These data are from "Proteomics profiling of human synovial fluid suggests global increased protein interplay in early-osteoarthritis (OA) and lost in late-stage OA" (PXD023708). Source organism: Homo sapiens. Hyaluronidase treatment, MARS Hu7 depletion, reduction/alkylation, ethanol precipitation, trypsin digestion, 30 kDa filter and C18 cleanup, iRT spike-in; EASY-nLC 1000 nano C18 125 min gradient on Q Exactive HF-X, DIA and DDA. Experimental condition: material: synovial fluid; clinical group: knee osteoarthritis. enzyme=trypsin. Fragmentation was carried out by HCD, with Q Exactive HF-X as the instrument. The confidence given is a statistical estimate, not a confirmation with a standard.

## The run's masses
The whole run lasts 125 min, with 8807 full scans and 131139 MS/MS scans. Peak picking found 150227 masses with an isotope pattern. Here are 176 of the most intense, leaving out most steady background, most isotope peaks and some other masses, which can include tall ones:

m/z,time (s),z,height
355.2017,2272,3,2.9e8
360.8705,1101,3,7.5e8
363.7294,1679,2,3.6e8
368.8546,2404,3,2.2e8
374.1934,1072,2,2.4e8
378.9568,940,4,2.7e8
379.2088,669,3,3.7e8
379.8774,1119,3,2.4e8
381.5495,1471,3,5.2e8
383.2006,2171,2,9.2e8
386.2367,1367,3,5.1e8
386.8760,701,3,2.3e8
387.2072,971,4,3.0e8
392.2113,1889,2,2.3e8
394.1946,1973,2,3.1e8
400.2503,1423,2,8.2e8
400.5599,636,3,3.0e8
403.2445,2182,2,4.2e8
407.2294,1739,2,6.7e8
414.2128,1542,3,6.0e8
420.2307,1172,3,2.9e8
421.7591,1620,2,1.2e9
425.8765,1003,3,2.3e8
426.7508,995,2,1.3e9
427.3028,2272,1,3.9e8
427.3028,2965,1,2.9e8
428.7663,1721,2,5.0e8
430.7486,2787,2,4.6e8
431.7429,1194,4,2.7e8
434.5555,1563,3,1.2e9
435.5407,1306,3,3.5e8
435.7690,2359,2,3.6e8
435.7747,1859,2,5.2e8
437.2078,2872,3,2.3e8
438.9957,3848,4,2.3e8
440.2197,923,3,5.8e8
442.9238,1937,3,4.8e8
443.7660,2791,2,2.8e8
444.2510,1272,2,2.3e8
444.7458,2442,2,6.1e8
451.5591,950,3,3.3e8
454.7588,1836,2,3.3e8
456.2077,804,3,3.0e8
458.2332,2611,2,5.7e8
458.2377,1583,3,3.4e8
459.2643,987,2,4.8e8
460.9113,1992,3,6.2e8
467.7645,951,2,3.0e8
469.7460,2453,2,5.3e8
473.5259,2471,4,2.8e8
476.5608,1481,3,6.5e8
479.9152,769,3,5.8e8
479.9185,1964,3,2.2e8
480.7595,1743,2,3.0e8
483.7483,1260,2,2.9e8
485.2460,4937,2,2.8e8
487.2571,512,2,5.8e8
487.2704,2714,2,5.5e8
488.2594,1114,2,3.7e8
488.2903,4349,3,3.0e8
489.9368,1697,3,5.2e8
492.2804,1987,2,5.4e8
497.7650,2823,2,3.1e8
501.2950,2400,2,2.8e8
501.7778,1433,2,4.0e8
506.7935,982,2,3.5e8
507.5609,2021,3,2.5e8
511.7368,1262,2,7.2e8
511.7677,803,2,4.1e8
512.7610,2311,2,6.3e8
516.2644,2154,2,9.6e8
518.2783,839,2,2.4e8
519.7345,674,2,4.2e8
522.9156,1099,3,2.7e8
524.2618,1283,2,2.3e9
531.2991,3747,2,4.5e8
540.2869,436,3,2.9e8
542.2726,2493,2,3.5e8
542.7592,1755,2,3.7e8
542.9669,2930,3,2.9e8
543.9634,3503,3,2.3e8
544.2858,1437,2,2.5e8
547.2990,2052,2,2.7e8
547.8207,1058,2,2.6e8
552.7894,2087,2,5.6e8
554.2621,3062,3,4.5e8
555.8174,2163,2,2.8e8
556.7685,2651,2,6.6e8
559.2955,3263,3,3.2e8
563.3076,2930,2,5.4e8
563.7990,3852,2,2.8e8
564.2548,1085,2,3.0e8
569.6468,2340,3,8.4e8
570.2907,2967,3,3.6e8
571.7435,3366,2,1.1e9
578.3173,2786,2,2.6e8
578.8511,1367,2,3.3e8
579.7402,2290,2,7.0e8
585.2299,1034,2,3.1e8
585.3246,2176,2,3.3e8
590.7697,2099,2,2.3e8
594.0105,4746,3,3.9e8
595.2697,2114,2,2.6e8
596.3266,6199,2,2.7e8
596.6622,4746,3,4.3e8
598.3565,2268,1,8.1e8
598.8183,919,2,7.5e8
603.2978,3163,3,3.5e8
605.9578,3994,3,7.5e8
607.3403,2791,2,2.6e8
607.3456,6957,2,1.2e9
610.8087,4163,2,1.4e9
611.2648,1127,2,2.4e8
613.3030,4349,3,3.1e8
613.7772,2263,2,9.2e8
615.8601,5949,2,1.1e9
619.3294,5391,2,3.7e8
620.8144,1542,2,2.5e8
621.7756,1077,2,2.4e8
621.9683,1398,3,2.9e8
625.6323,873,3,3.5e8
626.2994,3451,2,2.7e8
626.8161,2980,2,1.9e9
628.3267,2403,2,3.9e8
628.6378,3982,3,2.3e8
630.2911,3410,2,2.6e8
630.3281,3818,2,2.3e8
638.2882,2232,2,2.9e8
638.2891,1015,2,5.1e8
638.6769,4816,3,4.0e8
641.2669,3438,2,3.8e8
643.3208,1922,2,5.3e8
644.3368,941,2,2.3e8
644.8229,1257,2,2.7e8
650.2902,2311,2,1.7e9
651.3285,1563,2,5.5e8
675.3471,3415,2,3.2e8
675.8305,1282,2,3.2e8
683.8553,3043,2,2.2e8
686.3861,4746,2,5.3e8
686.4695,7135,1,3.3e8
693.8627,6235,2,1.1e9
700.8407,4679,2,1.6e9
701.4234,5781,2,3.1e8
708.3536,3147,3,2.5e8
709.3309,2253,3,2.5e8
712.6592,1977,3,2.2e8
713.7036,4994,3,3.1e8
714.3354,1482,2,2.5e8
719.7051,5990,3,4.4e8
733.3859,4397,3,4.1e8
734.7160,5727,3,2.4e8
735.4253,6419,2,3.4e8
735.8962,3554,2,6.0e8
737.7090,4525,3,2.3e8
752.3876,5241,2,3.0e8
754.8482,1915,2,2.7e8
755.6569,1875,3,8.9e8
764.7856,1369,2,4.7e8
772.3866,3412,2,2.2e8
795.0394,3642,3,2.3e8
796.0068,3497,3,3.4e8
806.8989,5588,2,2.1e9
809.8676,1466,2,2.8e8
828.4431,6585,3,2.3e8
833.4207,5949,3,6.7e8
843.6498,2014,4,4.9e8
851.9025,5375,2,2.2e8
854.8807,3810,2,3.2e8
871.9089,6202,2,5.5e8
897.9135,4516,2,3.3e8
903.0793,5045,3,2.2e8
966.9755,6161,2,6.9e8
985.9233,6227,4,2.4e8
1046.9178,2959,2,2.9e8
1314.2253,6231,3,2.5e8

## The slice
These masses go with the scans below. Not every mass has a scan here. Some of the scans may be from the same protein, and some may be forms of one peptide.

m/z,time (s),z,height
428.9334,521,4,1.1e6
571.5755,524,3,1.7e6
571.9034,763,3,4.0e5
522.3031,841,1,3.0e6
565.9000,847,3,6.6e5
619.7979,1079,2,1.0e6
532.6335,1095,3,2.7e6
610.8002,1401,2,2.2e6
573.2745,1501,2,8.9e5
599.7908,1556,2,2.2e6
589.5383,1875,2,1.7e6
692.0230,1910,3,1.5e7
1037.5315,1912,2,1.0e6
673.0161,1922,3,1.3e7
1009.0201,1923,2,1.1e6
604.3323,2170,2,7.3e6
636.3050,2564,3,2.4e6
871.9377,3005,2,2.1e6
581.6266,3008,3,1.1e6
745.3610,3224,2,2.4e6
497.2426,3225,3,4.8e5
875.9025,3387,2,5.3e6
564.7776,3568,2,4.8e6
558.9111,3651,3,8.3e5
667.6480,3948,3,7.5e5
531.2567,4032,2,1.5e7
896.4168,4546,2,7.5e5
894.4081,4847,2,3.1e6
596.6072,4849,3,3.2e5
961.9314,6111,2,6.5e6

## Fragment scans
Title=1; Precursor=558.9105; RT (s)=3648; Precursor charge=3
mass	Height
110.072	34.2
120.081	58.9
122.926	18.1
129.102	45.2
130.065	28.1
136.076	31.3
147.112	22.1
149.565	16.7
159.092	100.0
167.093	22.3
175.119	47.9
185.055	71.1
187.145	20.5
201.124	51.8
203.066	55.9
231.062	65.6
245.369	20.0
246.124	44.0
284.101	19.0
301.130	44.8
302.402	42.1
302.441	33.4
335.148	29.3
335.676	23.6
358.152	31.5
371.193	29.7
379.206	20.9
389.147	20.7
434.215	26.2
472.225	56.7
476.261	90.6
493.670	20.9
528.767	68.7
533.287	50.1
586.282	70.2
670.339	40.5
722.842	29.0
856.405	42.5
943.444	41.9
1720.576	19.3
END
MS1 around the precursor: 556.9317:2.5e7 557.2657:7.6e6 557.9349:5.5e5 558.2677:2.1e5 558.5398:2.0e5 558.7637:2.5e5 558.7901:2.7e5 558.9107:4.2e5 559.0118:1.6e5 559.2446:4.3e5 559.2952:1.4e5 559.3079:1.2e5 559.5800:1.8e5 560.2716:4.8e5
Fragment annotation: 159.09 imm(W), 586.28 y10^2, 528.77 y9^2, 231.06 b2, 472.23 y8^2, 203.07 a2, 201.12 int. LS, 533.29 y4, 175.12 y1, 856.41 y7, 943.44 y8, 670.34 y5, 110.07 imm(H), 371.19 y6^2, 335.15 y2, 722.84 y12^2, 434.22 y3, 335.68 y5^2, 389.15 int. DSW
Top candidate: DDSWDLSDAHVVC(cam)R (prob. 0.99)
Protein: Scavenger receptor cysteine-rich type 1 protein M130 (CD163, Q86VB7)

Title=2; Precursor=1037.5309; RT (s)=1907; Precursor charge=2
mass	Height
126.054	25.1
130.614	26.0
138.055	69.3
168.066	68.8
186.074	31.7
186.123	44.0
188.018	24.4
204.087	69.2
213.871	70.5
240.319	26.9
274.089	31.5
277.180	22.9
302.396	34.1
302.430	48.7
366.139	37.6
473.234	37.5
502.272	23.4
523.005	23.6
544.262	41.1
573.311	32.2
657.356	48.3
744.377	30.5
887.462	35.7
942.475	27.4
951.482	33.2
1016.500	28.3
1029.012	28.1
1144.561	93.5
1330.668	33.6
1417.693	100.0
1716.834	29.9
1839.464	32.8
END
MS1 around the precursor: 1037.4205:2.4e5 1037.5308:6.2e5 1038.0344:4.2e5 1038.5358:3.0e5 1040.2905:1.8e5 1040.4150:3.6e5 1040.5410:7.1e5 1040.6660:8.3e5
Fragment annotation: 1417.69 y13, 1144.56 y10, 657.36 b6, 544.26 b5, 473.23 b4, 887.46 y8, 1330.67 y12, 951.48 y17^2, 573.31 y5, 744.38 b7, 1716.83 y16, 1016.50 y9, 1029.01 precursor-17^2, 942.48 y17-18^2, 502.27 y4
Top candidate: TAK(cam)DALSSVQESQVAQQAR (prob. 0.70); else something else (prob. 0.30)
Protein: Apolipoprotein C-III (APOC3, P02656), if the peptide is right

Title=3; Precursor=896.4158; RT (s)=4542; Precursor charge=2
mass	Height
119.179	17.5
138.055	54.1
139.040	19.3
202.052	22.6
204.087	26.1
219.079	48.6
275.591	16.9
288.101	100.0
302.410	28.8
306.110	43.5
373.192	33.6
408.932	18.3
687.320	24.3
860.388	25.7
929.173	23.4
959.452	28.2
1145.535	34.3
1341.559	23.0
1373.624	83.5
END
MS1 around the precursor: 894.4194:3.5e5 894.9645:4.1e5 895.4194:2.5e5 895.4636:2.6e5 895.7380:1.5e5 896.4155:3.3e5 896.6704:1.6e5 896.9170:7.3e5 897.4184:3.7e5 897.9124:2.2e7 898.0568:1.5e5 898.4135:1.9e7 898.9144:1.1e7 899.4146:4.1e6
Fragment annotation: 288.10 b3-18, 1373.62 y11, 219.08 b2, 306.11 b3, 1145.54 y9, 959.45 y8, 860.39 y7, 687.32 y11^2
Top candidate: AM(ox)SIPMWVDNVQC(cam)PK (prob. 0.90)
Protein: Scavenger receptor cysteine-rich type 1 protein M130 (CD163, Q86VB7)

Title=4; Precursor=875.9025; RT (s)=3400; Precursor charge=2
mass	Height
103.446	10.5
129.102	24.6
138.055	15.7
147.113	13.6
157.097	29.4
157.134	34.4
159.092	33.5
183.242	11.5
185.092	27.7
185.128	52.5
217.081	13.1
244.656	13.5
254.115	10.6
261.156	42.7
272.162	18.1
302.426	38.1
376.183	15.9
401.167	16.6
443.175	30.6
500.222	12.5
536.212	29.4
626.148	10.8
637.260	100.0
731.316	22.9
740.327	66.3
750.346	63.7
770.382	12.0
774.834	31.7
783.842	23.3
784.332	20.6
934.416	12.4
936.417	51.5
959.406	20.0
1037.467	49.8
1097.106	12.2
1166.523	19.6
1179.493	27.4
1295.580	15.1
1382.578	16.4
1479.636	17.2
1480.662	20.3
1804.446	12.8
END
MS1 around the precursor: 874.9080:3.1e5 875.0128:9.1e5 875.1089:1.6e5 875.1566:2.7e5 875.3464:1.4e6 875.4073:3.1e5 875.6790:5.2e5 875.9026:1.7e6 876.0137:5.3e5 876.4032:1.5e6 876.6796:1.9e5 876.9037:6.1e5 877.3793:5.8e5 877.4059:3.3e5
Fragment annotation: 637.26 y5, 740.33 y12^2, 750.35 y6, 185.13 b2, 936.42 y7, 1037.47 y8, 261.16 y2, 157.13 a2, 159.09 imm(W), 774.83 y13-18^2, 443.18 int. PSEE, 536.21 y4, 157.10 int. SP-28, 185.09 int. SP, 129.10 y1-18, 783.84 y13^2, 731.32 y12-18^2, 1166.52 y9, 272.16 b3, 1479.64 y12, 401.17 int. SPSE, 1382.58 y11, 376.18 y3, 1295.58 y10, 147.11 y1, 217.08 int. SE
Top candidate: LASPSEETWITC(cam)DNK (prob. 0.99)
Protein: Scavenger receptor cysteine-rich type 1 protein M130 (CD163, Q86VB7)

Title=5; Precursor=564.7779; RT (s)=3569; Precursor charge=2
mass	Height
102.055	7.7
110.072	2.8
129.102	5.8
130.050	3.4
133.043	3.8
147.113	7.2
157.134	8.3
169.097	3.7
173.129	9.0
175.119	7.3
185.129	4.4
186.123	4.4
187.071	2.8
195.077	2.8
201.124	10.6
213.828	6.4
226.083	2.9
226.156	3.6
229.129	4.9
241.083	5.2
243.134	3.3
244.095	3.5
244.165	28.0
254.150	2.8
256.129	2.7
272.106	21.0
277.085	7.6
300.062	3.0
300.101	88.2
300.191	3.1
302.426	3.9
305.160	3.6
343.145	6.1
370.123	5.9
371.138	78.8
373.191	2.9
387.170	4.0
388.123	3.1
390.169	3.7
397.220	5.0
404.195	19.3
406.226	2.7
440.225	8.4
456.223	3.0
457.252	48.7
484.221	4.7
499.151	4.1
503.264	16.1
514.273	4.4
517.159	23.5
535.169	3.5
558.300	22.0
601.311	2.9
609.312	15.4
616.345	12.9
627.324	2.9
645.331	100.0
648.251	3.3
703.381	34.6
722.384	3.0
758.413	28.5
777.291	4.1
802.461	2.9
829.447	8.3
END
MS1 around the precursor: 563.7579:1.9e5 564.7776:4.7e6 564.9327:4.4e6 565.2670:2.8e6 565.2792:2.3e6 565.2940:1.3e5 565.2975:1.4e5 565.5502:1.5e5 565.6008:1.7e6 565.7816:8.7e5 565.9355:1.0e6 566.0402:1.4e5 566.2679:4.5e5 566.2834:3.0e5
Fragment annotation: 645.33 y7, 300.10 b3, 371.14 b4, 457.25 y5, 758.41 y8, 558.30 y6, 272.11 a3, 201.12 int. LS, 173.13 int. LS-28, 440.23 y5-17, 157.13 int. AL-28, 829.45 y9, 175.12 y1, 343.15 a4, 229.13 y2-17, 484.22 b5, 185.13 int. AL, 627.32 y7-18, 406.23 y9-18^2, 256.13 int. TPG
Top candidate: C(pyrocam)GVALSTPGGAR (prob. 0.70); else something else (prob. 0.30)
Protein: Scavenger receptor cysteine-rich type 1 protein M130 (CD163, Q86VB7), if the peptide is right

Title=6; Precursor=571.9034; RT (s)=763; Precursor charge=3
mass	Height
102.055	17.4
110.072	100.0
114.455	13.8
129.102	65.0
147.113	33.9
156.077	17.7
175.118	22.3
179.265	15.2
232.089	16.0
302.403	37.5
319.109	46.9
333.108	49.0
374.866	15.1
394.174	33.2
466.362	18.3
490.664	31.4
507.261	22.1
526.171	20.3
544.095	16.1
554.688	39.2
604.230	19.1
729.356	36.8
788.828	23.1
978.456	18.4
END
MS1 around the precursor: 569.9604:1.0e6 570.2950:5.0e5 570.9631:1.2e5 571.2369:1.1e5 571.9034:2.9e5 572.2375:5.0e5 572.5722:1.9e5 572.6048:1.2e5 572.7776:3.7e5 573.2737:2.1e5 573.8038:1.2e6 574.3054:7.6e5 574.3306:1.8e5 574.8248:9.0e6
Fragment annotation: 110.07 imm(H), 129.10 y1-18, 333.11 b5^2, 554.69 b10^2, 147.11 y1, 394.17 y3, 490.66 b8^2, 788.83 y14^2, 507.26 y4, 526.17 b9^2, 604.23 b11^2, 978.46 y9, 102.06 imm(E)
Top candidate: HN(deam)C(cam)DHAEDAGVIC(cam)SK (prob. 0.95)
Protein: Scavenger receptor cysteine-rich type 1 protein M130 (CD163, Q86VB7)

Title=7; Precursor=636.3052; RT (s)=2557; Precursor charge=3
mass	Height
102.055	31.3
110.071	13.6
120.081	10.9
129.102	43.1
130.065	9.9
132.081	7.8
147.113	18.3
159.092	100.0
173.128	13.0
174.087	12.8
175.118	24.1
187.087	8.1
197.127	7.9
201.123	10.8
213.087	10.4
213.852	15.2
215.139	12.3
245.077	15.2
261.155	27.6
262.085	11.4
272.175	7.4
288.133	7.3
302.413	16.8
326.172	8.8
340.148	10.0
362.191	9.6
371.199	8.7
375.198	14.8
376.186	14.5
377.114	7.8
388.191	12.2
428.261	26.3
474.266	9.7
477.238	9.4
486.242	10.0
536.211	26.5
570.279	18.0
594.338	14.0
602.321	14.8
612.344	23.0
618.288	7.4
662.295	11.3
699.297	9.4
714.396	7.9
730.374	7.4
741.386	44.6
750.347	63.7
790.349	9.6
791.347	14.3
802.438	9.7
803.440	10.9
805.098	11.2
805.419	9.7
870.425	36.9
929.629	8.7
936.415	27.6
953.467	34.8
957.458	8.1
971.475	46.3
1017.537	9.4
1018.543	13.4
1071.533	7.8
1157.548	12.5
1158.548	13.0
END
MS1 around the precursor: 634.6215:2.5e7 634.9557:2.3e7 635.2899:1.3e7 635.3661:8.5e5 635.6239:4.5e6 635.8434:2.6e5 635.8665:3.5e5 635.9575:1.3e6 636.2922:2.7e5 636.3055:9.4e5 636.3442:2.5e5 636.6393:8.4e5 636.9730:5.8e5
Compared with scan 4, this peptide measures about 156.10 Da heavier. Recurring here: scan 4's y1, y2, y3, y4, y6 and y7. Moved by the same mass: that scan's b3 to 428.26 (b4 here).
Fragment annotation: 159.09 imm(W), 750.35 y6, 971.48 b9, 741.39 b7, 129.10 y1-18, 870.43 b8, 953.47 b9-18, 102.06 imm(E), 261.16 y2, 936.42 y7, 536.21 y4, 428.26 b4, 612.34 b6, 147.11 y1, 570.28 b10-18^2, 376.19 y3, 594.34 b6-18, 1158.55 b10 iso1, 1157.55 b10, 215.14 int. IT, 262.09 int. TC(cam), 486.24 b9^2, 362.19 b7-18^2, 477.24 b9-18^2, 371.20 b7^2, 197.13 int. IT-18, 377.11 int. TC(cam)D, 288.13 int. TW
Top candidate: RLASPSEETWITC(cam)DNK (prob. 0.99)
Protein: Scavenger receptor cysteine-rich type 1 protein M130 (CD163, Q86VB7)

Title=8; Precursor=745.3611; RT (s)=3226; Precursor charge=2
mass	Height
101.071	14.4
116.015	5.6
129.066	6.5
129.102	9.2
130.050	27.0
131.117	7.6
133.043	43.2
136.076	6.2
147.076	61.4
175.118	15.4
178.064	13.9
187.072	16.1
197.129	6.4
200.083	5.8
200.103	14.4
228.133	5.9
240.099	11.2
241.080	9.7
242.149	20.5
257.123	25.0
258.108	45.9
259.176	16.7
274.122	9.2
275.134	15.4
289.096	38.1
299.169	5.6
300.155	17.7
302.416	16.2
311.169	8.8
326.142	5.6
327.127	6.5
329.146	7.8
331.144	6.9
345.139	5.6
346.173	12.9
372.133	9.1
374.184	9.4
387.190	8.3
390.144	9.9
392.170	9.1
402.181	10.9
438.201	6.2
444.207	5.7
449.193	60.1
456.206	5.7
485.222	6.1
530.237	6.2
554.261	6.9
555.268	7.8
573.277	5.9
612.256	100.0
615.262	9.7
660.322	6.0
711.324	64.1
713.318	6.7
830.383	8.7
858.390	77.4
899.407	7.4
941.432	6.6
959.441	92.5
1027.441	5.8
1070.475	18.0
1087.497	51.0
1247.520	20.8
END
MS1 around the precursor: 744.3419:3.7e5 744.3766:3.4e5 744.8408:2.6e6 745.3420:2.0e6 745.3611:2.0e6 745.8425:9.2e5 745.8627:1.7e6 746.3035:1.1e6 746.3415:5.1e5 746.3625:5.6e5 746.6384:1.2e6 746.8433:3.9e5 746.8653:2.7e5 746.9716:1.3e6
Fragment annotation: 147.08 y1, 258.11 y2-17, 130.05 y1-17, 257.12 y2-18, 300.16 b3, 187.07 b2, 275.13 y2, 101.07 imm(Q), 346.17 y3, 830.38 b8, 387.19 b4, 555.27 b6-18, 329.15 y3-17, 899.41 b9-18, 327.13 int. QES-18, 129.07 y1-18, 660.32 y6, 573.28 b6, 456.21 b5-18, 444.21 int. SVQE, 299.17 int. QVA, 345.14 int. QES
Top candidate: DALSSVQESQVAQQ (prob. 0.99)
Protein: Apolipoprotein C-III (APOC3, P02656)

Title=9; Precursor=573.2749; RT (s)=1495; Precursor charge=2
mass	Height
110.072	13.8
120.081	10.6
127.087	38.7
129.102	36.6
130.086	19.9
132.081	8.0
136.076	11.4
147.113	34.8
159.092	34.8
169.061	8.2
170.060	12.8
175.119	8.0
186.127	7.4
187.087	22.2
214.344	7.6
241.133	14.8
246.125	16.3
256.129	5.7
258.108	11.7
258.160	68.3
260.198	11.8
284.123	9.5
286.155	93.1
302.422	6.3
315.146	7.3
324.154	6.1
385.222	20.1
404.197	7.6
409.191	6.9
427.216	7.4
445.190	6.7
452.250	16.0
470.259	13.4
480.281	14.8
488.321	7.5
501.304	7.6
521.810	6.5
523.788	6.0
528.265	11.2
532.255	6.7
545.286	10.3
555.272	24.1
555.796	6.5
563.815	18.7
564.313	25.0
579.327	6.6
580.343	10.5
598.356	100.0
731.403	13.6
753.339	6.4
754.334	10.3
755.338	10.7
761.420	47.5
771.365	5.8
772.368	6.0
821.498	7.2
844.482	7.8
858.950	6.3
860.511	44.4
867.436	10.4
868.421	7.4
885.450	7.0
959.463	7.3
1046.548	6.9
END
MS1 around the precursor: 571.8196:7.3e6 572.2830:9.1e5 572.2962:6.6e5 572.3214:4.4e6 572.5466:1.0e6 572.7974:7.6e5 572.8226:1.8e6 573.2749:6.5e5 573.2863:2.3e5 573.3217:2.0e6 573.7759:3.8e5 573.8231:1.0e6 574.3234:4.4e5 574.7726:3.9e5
Fragment annotation: 286.16 b2, 258.16 a2, 129.10 y1-18, 147.11 y1, 159.09 imm(W), 130.09 y1-17, 404.20 y3, 959.46 y8, 532.26 y4
Top candidate: WVDNVQC(cam)PK (prob. 0.99)
Protein: Scavenger receptor cysteine-rich type 1 protein M130 (CD163, Q86VB7)

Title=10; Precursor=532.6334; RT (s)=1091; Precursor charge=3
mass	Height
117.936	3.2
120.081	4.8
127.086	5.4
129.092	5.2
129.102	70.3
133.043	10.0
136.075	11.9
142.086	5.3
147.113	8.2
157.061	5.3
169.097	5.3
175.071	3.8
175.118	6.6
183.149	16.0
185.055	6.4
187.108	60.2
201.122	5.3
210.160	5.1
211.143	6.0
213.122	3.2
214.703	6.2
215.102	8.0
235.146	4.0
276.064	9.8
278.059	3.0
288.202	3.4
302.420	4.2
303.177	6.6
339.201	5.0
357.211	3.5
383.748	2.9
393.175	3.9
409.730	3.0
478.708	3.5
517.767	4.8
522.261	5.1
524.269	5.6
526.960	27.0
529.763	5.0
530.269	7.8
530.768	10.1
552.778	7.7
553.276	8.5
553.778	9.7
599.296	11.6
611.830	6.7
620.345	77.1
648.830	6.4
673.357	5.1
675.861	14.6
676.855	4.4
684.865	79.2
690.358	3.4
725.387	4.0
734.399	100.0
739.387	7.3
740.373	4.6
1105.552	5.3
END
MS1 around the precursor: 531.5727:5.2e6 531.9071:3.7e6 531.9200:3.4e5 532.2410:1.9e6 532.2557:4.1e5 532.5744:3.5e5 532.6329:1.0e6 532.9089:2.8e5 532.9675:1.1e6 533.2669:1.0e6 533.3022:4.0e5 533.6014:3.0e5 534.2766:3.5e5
Fragment annotation: none made
Top candidate: not identified

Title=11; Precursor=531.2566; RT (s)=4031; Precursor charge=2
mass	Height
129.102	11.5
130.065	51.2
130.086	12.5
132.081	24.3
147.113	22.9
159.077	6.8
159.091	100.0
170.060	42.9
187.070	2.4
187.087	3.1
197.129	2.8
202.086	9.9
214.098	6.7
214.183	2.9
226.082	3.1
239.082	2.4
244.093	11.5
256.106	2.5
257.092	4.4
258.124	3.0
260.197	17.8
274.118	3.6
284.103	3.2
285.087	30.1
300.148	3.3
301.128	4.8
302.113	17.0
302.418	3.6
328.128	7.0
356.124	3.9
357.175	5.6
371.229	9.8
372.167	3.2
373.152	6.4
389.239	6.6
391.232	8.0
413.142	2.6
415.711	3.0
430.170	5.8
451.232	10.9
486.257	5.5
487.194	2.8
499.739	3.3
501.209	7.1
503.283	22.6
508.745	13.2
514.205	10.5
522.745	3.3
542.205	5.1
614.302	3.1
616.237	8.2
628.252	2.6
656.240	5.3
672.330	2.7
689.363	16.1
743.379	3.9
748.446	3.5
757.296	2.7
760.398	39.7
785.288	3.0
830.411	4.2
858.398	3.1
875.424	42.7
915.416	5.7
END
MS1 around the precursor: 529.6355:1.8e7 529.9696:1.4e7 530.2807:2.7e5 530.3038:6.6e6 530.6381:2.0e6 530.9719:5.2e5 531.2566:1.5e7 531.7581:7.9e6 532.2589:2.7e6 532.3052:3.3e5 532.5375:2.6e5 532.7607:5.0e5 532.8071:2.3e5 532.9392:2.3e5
Fragment annotation: 159.09 imm(W), 875.42 y7, 760.40 y6, 147.11 y1, 503.28 y4, 260.20 y2, 302.11 b2, 689.36 y5, 130.09 y1-17, 244.09 int. NE, 129.10 y1-18, 371.23 y3-18, 501.21 int. AWNE, 159.08 int. DA-28, 389.24 y3, 373.15 b3, 430.17 int. WNE, 357.18 int. NEL, 486.26 y4-17, 656.24 b5-17, 301.13 int. WN, 743.38 y6-17, 274.12 a2, 522.75 precursor-17^2, 372.17 int. AWN, 284.10 b2-18, 226.08 int. NE-18, 858.40 y7-17, 258.12 int. AW, 785.29 b6-17, 487.19 int. DAWN, 672.33 y5-17, 187.07 int. DA
Top candidate: WDAWNELK (prob. 0.99)
Protein: Acyl-CoA-binding protein (DBI, P07108)

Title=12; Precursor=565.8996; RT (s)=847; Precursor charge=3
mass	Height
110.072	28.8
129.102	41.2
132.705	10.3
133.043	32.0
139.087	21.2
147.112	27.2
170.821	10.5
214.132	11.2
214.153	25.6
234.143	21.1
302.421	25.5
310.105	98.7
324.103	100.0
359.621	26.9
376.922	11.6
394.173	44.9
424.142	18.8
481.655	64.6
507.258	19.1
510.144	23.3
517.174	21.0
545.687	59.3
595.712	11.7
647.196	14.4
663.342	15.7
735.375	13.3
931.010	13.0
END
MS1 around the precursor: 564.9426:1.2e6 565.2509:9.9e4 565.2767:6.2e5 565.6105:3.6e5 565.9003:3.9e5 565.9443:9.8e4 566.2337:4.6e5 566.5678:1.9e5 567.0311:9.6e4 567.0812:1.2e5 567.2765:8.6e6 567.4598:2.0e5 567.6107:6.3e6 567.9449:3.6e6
Against scan 6, this peptide measures about 18.01 Da lighter. The peaks in common include that scan's y1, y3 and y4. Moved by the same mass, divided by the ion's charge: scan 6's b5^2 to 324.10, b8^2 to 481.66, b9^2 to 517.17, b10^2 to 545.69.
Fragment annotation: 324.10 b5^2, 481.66 b8^2, 545.69 b10^2, 394.17 y3, 129.10 y1-18, 133.04 imm(C(cam)), 110.07 imm(H), 147.11 y1, 359.62 b6^2, 510.14 b4, 234.14 y2, 517.17 b9^2, 507.26 y4, 424.14 b7^2, 663.34 y6, 647.20 b5
Top candidate: HN(-nh3)C(cam)DHAEDAGVIC(cam)SK (prob. 0.70); else something else (prob. 0.30)
Protein: Scavenger receptor cysteine-rich type 1 protein M130 (CD163, Q86VB7), if the peptide is right

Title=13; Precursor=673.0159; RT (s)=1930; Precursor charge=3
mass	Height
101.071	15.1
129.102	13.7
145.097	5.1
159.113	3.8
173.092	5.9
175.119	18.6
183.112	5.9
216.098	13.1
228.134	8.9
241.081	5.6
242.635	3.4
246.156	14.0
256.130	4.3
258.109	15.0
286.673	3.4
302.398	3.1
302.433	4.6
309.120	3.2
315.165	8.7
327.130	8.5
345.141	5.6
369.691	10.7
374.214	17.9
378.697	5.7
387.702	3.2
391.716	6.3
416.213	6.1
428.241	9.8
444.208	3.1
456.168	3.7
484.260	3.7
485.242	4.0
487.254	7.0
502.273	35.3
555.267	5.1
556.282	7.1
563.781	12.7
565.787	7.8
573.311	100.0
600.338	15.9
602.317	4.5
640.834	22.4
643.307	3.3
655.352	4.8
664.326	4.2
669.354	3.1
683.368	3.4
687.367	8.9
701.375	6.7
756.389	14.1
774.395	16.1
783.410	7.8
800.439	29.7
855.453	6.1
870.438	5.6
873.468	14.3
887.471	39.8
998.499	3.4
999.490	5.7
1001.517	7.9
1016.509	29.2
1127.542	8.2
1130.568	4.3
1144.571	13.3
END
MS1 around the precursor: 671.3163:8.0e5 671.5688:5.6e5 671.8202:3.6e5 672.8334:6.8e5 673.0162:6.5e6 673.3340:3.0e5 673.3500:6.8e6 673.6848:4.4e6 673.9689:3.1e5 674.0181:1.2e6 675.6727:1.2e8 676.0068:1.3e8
Fragment annotation: 573.31 y5, 887.47 y8, 502.27 y4, 800.44 y7, 1016.51 y9, 175.12 y1, 374.21 y3, 774.40 b8, 600.34 b6, 101.07 imm(Q), 258.11 int. QE, 873.47 b9, 756.39 b8-18, 246.16 y2, 1144.57 y10, 216.10 int. SQ, 563.78 y10-18^2, 687.37 b7, 228.13 int. VQ, 315.17 int. AKD, 327.13 int. QES-18, 1127.54 y10-17, 1001.52 b10, 565.79 b11^2, 783.41 y7-17, 556.28 y5-17, 487.25 b5, 416.21 b4, 855.45 b9-18, 173.09 b2, 378.70 b8-18^2, 999.49 y9-17, 345.14 int. QES, 870.44 y8-17, 145.10 a2, 655.35 y6-17, 1130.57 b11, 664.33 b13-18^2, 485.24 y4-17, 484.26 y4-18, 998.50 y9-18, 387.70 b8^2, 444.21 int. SVQE, 669.35 b7-18
Top candidate: TAKDALSSVQESQVAQQAR (prob. 0.99)
Protein: Apolipoprotein C-III (APOC3, P02656)

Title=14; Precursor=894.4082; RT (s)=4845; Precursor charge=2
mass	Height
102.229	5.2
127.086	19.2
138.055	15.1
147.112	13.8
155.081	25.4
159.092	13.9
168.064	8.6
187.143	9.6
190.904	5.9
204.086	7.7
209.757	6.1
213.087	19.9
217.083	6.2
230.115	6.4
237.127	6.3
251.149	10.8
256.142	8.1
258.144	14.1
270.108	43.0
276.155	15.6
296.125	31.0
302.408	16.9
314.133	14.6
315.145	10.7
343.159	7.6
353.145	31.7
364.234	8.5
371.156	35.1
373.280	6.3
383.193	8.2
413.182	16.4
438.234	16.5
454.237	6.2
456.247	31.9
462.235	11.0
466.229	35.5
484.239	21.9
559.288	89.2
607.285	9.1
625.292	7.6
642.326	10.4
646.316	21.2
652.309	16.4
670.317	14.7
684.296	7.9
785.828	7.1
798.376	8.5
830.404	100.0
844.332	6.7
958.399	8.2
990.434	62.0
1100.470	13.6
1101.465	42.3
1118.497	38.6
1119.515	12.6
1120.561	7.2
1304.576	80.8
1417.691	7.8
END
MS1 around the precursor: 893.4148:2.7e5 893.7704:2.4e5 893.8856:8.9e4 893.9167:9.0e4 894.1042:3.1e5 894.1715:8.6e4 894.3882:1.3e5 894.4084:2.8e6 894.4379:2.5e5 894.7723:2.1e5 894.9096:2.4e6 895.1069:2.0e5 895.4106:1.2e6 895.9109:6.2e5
Fragment annotation: 830.40 y7, 559.29 y4, 1304.58 y10, 990.43 y8, 270.11 b3, 1101.47 y9-17, 1118.50 y9, 466.23 b5-18, 371.16 b4, 456.25 a5, 353.15 b4-18, 296.13 int. PDT-18, 155.08 b2, 484.24 b5, 646.32 y5, 213.09 int. PD, 127.09 a2, 413.18 int. PWE, 652.31 b6-18, 276.16 y2, 670.32 b6, 314.13 int. PDT, 258.14 y2-18, 159.09 imm(W), 147.11 y1, 1100.47 y9-18, 462.24 y3, 315.15 int. WQ, 642.33 a6, 798.38 b7, 958.40 b8, 684.30 int. PSSPWE, 343.16 a4, 217.08 int. DT
Top candidate: GPDTLWQC(cam)PSSPWEK (prob. 0.99)
Protein: Scavenger receptor cysteine-rich type 1 protein M130 (CD163, Q86VB7)

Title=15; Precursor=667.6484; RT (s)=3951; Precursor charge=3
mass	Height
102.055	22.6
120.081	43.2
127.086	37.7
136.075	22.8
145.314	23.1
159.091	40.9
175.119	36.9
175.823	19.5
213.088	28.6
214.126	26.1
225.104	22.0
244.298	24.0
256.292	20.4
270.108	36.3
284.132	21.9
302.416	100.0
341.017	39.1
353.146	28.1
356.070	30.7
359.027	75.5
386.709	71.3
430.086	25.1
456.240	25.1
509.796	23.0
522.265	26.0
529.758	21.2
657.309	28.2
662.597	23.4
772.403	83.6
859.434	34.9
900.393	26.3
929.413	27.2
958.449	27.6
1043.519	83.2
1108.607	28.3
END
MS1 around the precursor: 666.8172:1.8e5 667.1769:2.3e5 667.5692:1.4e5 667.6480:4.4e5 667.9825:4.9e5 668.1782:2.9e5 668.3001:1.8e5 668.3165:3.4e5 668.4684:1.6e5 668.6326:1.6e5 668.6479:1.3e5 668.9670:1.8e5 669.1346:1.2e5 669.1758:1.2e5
Fragment annotation: 772.40 y5, 1043.52 y8, 386.71 y5^2, 159.09 imm(W), 127.09 a2, 175.12 y1, 270.11 b3, 859.43 y6, 213.09 int. PD, 657.31 y10-18^2, 353.15 b4-18, 522.27 y8^2, 102.06 imm(E)
Top candidate: GPDTLWQC(cam)PSSPWEK(cam)R (prob. 0.35); else something else (prob. 0.65)
Protein: Scavenger receptor cysteine-rich type 1 protein M130 (CD163, Q86VB7), if the peptide is right

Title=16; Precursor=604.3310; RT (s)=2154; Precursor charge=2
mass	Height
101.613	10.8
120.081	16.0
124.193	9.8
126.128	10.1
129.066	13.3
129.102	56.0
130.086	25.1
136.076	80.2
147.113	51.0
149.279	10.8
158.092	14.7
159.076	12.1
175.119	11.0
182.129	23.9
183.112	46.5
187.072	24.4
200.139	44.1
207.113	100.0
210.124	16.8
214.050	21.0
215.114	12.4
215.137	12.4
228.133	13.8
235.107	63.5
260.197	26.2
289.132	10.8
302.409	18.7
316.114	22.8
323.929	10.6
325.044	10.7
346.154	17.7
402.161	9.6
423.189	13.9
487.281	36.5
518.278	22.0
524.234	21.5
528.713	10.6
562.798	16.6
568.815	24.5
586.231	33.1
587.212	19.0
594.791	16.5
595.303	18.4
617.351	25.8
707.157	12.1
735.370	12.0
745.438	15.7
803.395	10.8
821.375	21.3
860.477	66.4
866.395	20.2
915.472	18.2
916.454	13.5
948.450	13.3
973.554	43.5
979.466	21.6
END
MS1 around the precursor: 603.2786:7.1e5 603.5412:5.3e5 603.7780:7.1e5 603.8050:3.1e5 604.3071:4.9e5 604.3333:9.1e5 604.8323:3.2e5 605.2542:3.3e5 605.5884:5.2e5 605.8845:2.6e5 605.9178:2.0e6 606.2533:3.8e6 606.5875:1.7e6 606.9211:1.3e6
Fragment annotation: 207.11 a2, 136.08 imm(Y), 860.48 y7, 235.11 b2, 129.10 y1-18, 147.11 y1, 973.55 y8, 487.28 y8^2, 260.20 y2, 617.35 y5, 130.09 y1-17, 568.82 y9^2, 518.28 y4, 745.44 y6, 948.45 b8
Top candidate: AYIN(deam)KVEELK (prob. 0.99)
Protein: Acyl-CoA-binding protein (DBI, P07108)

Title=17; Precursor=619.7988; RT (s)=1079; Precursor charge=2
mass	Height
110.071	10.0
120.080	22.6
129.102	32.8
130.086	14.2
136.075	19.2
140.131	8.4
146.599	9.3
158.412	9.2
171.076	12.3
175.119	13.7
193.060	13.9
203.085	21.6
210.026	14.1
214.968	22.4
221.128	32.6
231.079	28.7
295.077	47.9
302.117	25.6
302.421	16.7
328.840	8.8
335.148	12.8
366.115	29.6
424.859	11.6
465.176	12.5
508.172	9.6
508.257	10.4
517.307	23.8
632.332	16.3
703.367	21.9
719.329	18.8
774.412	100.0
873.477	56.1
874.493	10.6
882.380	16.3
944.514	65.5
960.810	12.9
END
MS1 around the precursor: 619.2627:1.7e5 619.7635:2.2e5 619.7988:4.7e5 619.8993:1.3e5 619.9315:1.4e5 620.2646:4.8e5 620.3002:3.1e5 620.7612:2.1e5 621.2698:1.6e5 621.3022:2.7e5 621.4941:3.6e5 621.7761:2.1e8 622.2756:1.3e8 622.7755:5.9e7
Fragment annotation: 774.41 y7, 944.51 y9, 873.48 y8, 295.08 b2, 366.12 b3, 231.08 b2-64, 302.12 b3-64, 517.31 y4, 703.37 y6, 632.33 y5, 175.12 y1, 465.18 b4
Top candidate: M(ox)M(ox)AVAADTLQR (prob. 0.99)
Protein: Beta-Ala-His dipeptidase (CNDP1, Q96KN2)

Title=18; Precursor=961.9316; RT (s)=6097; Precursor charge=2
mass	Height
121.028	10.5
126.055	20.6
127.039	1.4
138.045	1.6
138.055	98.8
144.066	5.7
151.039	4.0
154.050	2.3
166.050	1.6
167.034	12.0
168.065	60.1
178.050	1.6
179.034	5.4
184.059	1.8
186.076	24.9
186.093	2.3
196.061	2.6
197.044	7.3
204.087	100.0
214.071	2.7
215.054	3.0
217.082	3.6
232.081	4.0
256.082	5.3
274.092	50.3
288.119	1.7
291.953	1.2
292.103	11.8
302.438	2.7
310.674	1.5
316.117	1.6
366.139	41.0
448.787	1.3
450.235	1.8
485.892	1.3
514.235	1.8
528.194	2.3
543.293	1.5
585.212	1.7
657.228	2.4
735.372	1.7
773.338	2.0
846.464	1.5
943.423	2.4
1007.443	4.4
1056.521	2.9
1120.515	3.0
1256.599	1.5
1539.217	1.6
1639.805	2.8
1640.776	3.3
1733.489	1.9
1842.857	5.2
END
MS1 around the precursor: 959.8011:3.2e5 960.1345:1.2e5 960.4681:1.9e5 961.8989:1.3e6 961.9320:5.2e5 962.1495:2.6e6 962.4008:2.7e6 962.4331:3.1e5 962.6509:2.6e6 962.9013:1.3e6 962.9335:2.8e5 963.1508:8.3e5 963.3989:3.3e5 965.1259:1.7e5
Fragment annotation: 1007.44 y8, 217.08 b2, 1120.52 y9, 1056.52 y9-64, 773.34 y6, 514.24 y4, 450.24 y4-64, 288.12 b3, 585.21 b6-18
Top candidate: SEAEDASLLSFMQGYM(ox)K (prob. 0.65); else something else (prob. 0.35)
Protein: Apolipoprotein C-III (APOC3, P02656), if the peptide is right

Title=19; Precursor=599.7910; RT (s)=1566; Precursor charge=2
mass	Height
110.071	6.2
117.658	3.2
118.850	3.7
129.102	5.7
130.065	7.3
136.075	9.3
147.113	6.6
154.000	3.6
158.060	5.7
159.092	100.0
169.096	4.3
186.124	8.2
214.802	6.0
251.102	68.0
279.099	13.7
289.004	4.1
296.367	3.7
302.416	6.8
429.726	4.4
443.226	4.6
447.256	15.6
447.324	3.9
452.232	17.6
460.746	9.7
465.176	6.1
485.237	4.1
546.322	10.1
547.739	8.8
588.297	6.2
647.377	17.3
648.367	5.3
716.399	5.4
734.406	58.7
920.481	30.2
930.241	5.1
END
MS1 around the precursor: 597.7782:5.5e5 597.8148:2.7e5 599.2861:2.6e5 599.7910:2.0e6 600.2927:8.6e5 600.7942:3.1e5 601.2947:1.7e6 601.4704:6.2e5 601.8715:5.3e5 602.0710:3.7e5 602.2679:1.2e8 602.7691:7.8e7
Fragment annotation: 159.09 imm(W), 251.10 a2, 734.41 y6, 920.48 y7, 452.23 y7-17^2, 647.38 y5, 447.26 y3, 279.10 b2, 546.32 y4, 460.75 y7^2, 136.08 imm(Y), 147.11 y1, 465.18 b3, 129.10 y1-18, 716.40 y6-18
Top candidate: DYWSTVK(cam)DK (prob. 0.65); else DYWSTVKD(cam)K (prob. 0.05); else something else (prob. 0.30)
Protein: Apolipoprotein C-III (APOC3, P02656), if the peptide is right

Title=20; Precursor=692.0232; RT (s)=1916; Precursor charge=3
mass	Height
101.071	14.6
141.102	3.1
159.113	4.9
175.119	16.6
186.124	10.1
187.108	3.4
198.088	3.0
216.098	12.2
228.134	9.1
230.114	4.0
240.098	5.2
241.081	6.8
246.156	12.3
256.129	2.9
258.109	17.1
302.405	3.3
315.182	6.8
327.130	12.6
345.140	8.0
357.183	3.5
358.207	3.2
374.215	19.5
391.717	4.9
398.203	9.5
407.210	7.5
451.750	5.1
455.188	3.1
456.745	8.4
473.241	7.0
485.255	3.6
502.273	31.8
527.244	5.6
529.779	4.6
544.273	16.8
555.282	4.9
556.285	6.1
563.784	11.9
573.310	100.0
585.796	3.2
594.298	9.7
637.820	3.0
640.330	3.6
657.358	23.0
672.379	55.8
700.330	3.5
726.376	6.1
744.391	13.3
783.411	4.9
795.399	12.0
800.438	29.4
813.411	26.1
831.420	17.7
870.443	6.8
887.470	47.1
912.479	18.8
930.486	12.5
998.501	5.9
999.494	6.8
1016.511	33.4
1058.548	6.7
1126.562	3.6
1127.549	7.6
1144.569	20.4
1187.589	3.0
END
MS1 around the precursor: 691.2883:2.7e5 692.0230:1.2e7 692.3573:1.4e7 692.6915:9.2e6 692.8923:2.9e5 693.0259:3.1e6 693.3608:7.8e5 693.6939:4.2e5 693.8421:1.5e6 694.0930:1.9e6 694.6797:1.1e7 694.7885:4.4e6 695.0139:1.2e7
Fragment annotation: 573.31 y5, 672.38 y6, 887.47 y8, 1016.51 y9, 502.27 y4, 800.44 y7, 813.41 b8-18, 657.36 b6, 1144.57 y10, 374.22 y3, 912.48 b9-18, 831.42 b8, 258.11 int. QE, 544.27 b5, 175.12 y1, 101.07 imm(Q), 744.39 b7, 327.13 int. QES-18, 930.49 b9, 246.16 y2, 216.10 int. SQ, 563.78 y10-18^2, 594.30 b11^2, 228.13 int. VQ, 456.75 b9-18^2, 345.14 int. QES, 1127.55 y10-17, 407.21 b8-18^2, 870.44 y8-17, 999.49 y9-17, 1058.55 b10, 726.38 b7-18, 556.29 y5-17, 998.50 y9-18, 527.24 b5-17, 240.10 int. QE-18, 159.11 int. SV-28, 783.41 y7-17, 529.78 b10^2, 230.11 b2, 640.33 b6-17, 1126.56 y10-18, 187.11 int. SV, 358.21 b3, 198.09 int. SQ-18, 637.82 b12^2, 1187.59 b11
Top candidate: (cam)-TAKDALSSVQESQVAQQAR (prob. 0.45); else TAK(cam)DALSSVQESQVAQQAR (prob. 0.20); else something else (prob. 0.35)
Protein: Apolipoprotein C-III (APOC3, P02656), if the peptide is right

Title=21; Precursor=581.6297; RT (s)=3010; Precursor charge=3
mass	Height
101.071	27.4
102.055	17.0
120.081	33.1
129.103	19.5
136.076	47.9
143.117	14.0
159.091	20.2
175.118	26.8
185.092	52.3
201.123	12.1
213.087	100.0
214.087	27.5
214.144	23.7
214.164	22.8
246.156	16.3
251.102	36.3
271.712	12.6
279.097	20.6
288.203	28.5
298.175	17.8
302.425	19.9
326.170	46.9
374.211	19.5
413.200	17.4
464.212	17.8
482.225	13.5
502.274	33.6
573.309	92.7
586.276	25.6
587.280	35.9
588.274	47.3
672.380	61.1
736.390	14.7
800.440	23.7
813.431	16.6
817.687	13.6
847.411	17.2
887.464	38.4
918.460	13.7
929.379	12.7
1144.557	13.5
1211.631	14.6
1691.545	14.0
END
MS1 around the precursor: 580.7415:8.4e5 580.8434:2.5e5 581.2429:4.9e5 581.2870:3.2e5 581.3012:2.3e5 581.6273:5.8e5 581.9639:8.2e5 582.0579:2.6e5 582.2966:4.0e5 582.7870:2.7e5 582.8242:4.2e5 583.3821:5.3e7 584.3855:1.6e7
Against scan 13, this peptide measures about 274.16 Da lighter. Recurring here: that scan's y1, y2, y3, y4, y5, y7, y8 and y10. Shifted by that mass: that scan's b6 to 326.17 (b3 here), b7 to 413.20 (b4 here).
Fragment annotation: 213.09 b2, 573.31 y5, 672.38 y6, 185.09 a2, 326.17 b3, 887.46 y8, 502.27 y4, 101.07 imm(Q), 175.12 y1, 800.44 y7, 374.21 y3, 298.18 a3, 413.20 b4, 102.06 imm(E), 246.16 y2, 482.23 b5-18, 1144.56 y10, 201.12 int. LS
Top candidate: (+26)-DALSSVQESQVAQQAR (prob. 0.90)
Protein: Apolipoprotein C-III (APOC3, P02656)

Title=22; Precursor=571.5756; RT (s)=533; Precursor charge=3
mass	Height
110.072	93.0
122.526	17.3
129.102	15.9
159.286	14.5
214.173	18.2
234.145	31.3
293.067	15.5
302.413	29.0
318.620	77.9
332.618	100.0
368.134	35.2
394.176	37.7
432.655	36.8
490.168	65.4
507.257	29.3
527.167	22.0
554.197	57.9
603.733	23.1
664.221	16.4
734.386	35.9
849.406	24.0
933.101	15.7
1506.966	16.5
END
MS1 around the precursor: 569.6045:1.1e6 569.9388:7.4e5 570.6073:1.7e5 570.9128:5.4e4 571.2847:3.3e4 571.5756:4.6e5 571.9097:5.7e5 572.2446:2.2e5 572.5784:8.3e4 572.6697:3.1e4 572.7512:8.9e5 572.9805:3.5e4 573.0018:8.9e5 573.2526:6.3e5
Against scan 6, the neutral mass is about 0.98 Da lighter. Recurring here: scan 6's y3 and y4. Shifted by that mass, divided by the ion's charge: that scan's b5^2 to 332.62, b8^2 to 490.17, b10^2 to 554.20, b11^2 to 603.73.
Fragment annotation: 332.62 b5^2, 110.07 imm(H), 490.17 b8^2, 554.20 b10^2, 394.18 y3, 432.66 b7^2, 734.39 y7, 368.13 b6^2, 234.15 y2, 507.26 y4, 849.41 y8, 603.73 b11^2, 527.17 b4, 664.22 b5, 129.10 y1-18
Top candidate: HNC(cam)DHAEDAGVIC(cam)SK (prob. 0.99)
Protein: Scavenger receptor cysteine-rich type 1 protein M130 (CD163, Q86VB7)

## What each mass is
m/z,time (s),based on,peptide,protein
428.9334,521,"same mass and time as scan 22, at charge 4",HNC(cam)DHAEDAGVIC(cam)SK,CD163
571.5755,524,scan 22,HNC(cam)DHAEDAGVIC(cam)SK,CD163
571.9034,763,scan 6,HN(deam)C(cam)DHAEDAGVIC(cam)SK,CD163
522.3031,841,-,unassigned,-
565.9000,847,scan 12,HN(-nh3)C(cam)DHAEDAGVIC(cam)SK (uncertain),"CD163, if the peptide is right"
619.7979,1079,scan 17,M(ox)M(ox)AVAADTLQR,CNDP1
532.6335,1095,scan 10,unassigned,-
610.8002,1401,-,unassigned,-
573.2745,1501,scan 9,WVDNVQC(cam)PK,CD163
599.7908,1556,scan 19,DYWSTVK(cam)DK (uncertain),"APOC3, if the peptide is right"
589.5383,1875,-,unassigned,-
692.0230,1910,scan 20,(cam)-TAKDALSSVQESQVAQQAR (only a guess),"APOC3, if the peptide is right"
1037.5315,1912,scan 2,TAK(cam)DALSSVQESQVAQQAR (uncertain),"APOC3, if the peptide is right"
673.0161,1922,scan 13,TAKDALSSVQESQVAQQAR,APOC3
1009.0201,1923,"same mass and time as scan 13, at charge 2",TAKDALSSVQESQVAQQAR,APOC3
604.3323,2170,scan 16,AYIN(deam)KVEELK,DBI
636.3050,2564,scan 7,RLASPSEETWITC(cam)DNK,CD163
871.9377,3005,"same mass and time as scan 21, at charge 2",(+26)-DALSSVQESQVAQQAR,APOC3
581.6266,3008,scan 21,(+26)-DALSSVQESQVAQQAR,APOC3
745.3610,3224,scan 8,DALSSVQESQVAQQ,APOC3
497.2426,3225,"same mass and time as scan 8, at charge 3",DALSSVQESQVAQQ,APOC3
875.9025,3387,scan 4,LASPSEETWITC(cam)DNK,CD163
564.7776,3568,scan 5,C(pyrocam)GVALSTPGGAR (uncertain),"CD163, if the peptide is right"
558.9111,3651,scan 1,DDSWDLSDAHVVC(cam)R,CD163
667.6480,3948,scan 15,GPDTLWQC(cam)PSSPWEK(cam)R (only a guess),"CD163, if the peptide is right"
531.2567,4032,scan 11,WDAWNELK,DBI
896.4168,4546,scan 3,AM(ox)SIPMWVDNVQC(cam)PK,CD163
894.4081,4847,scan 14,GPDTLWQC(cam)PSSPWEK,CD163
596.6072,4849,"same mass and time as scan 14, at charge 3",GPDTLWQC(cam)PSSPWEK,CD163
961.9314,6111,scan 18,SEAEDASLLSFMQGYM(ox)K (uncertain),"APOC3, if the peptide is right"

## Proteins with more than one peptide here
- Scans 1, 3, 4, 6, 7, 9, 14 and 22: 7 peptides of Scavenger receptor cysteine-rich type 1 protein M130 (CD163, Q86VB7). These scans cover residues 246-260, 745-758 and 883-928 of its 1156 residues. Scans 5, 12 and 15 may belong here too.
- Scans 8, 13 and 21: 3 peptides of Apolipoprotein C-III (APOC3, P02656). These scans cover residues 42-60 of its 99 residues. Scans 2, 18, 19 and 20 may belong here too.
- Scans 11 and 16: 2 peptides of Acyl-CoA-binding protein (DBI, P07108). These scans cover residues 56-63 and 73-82 of its 87 residues.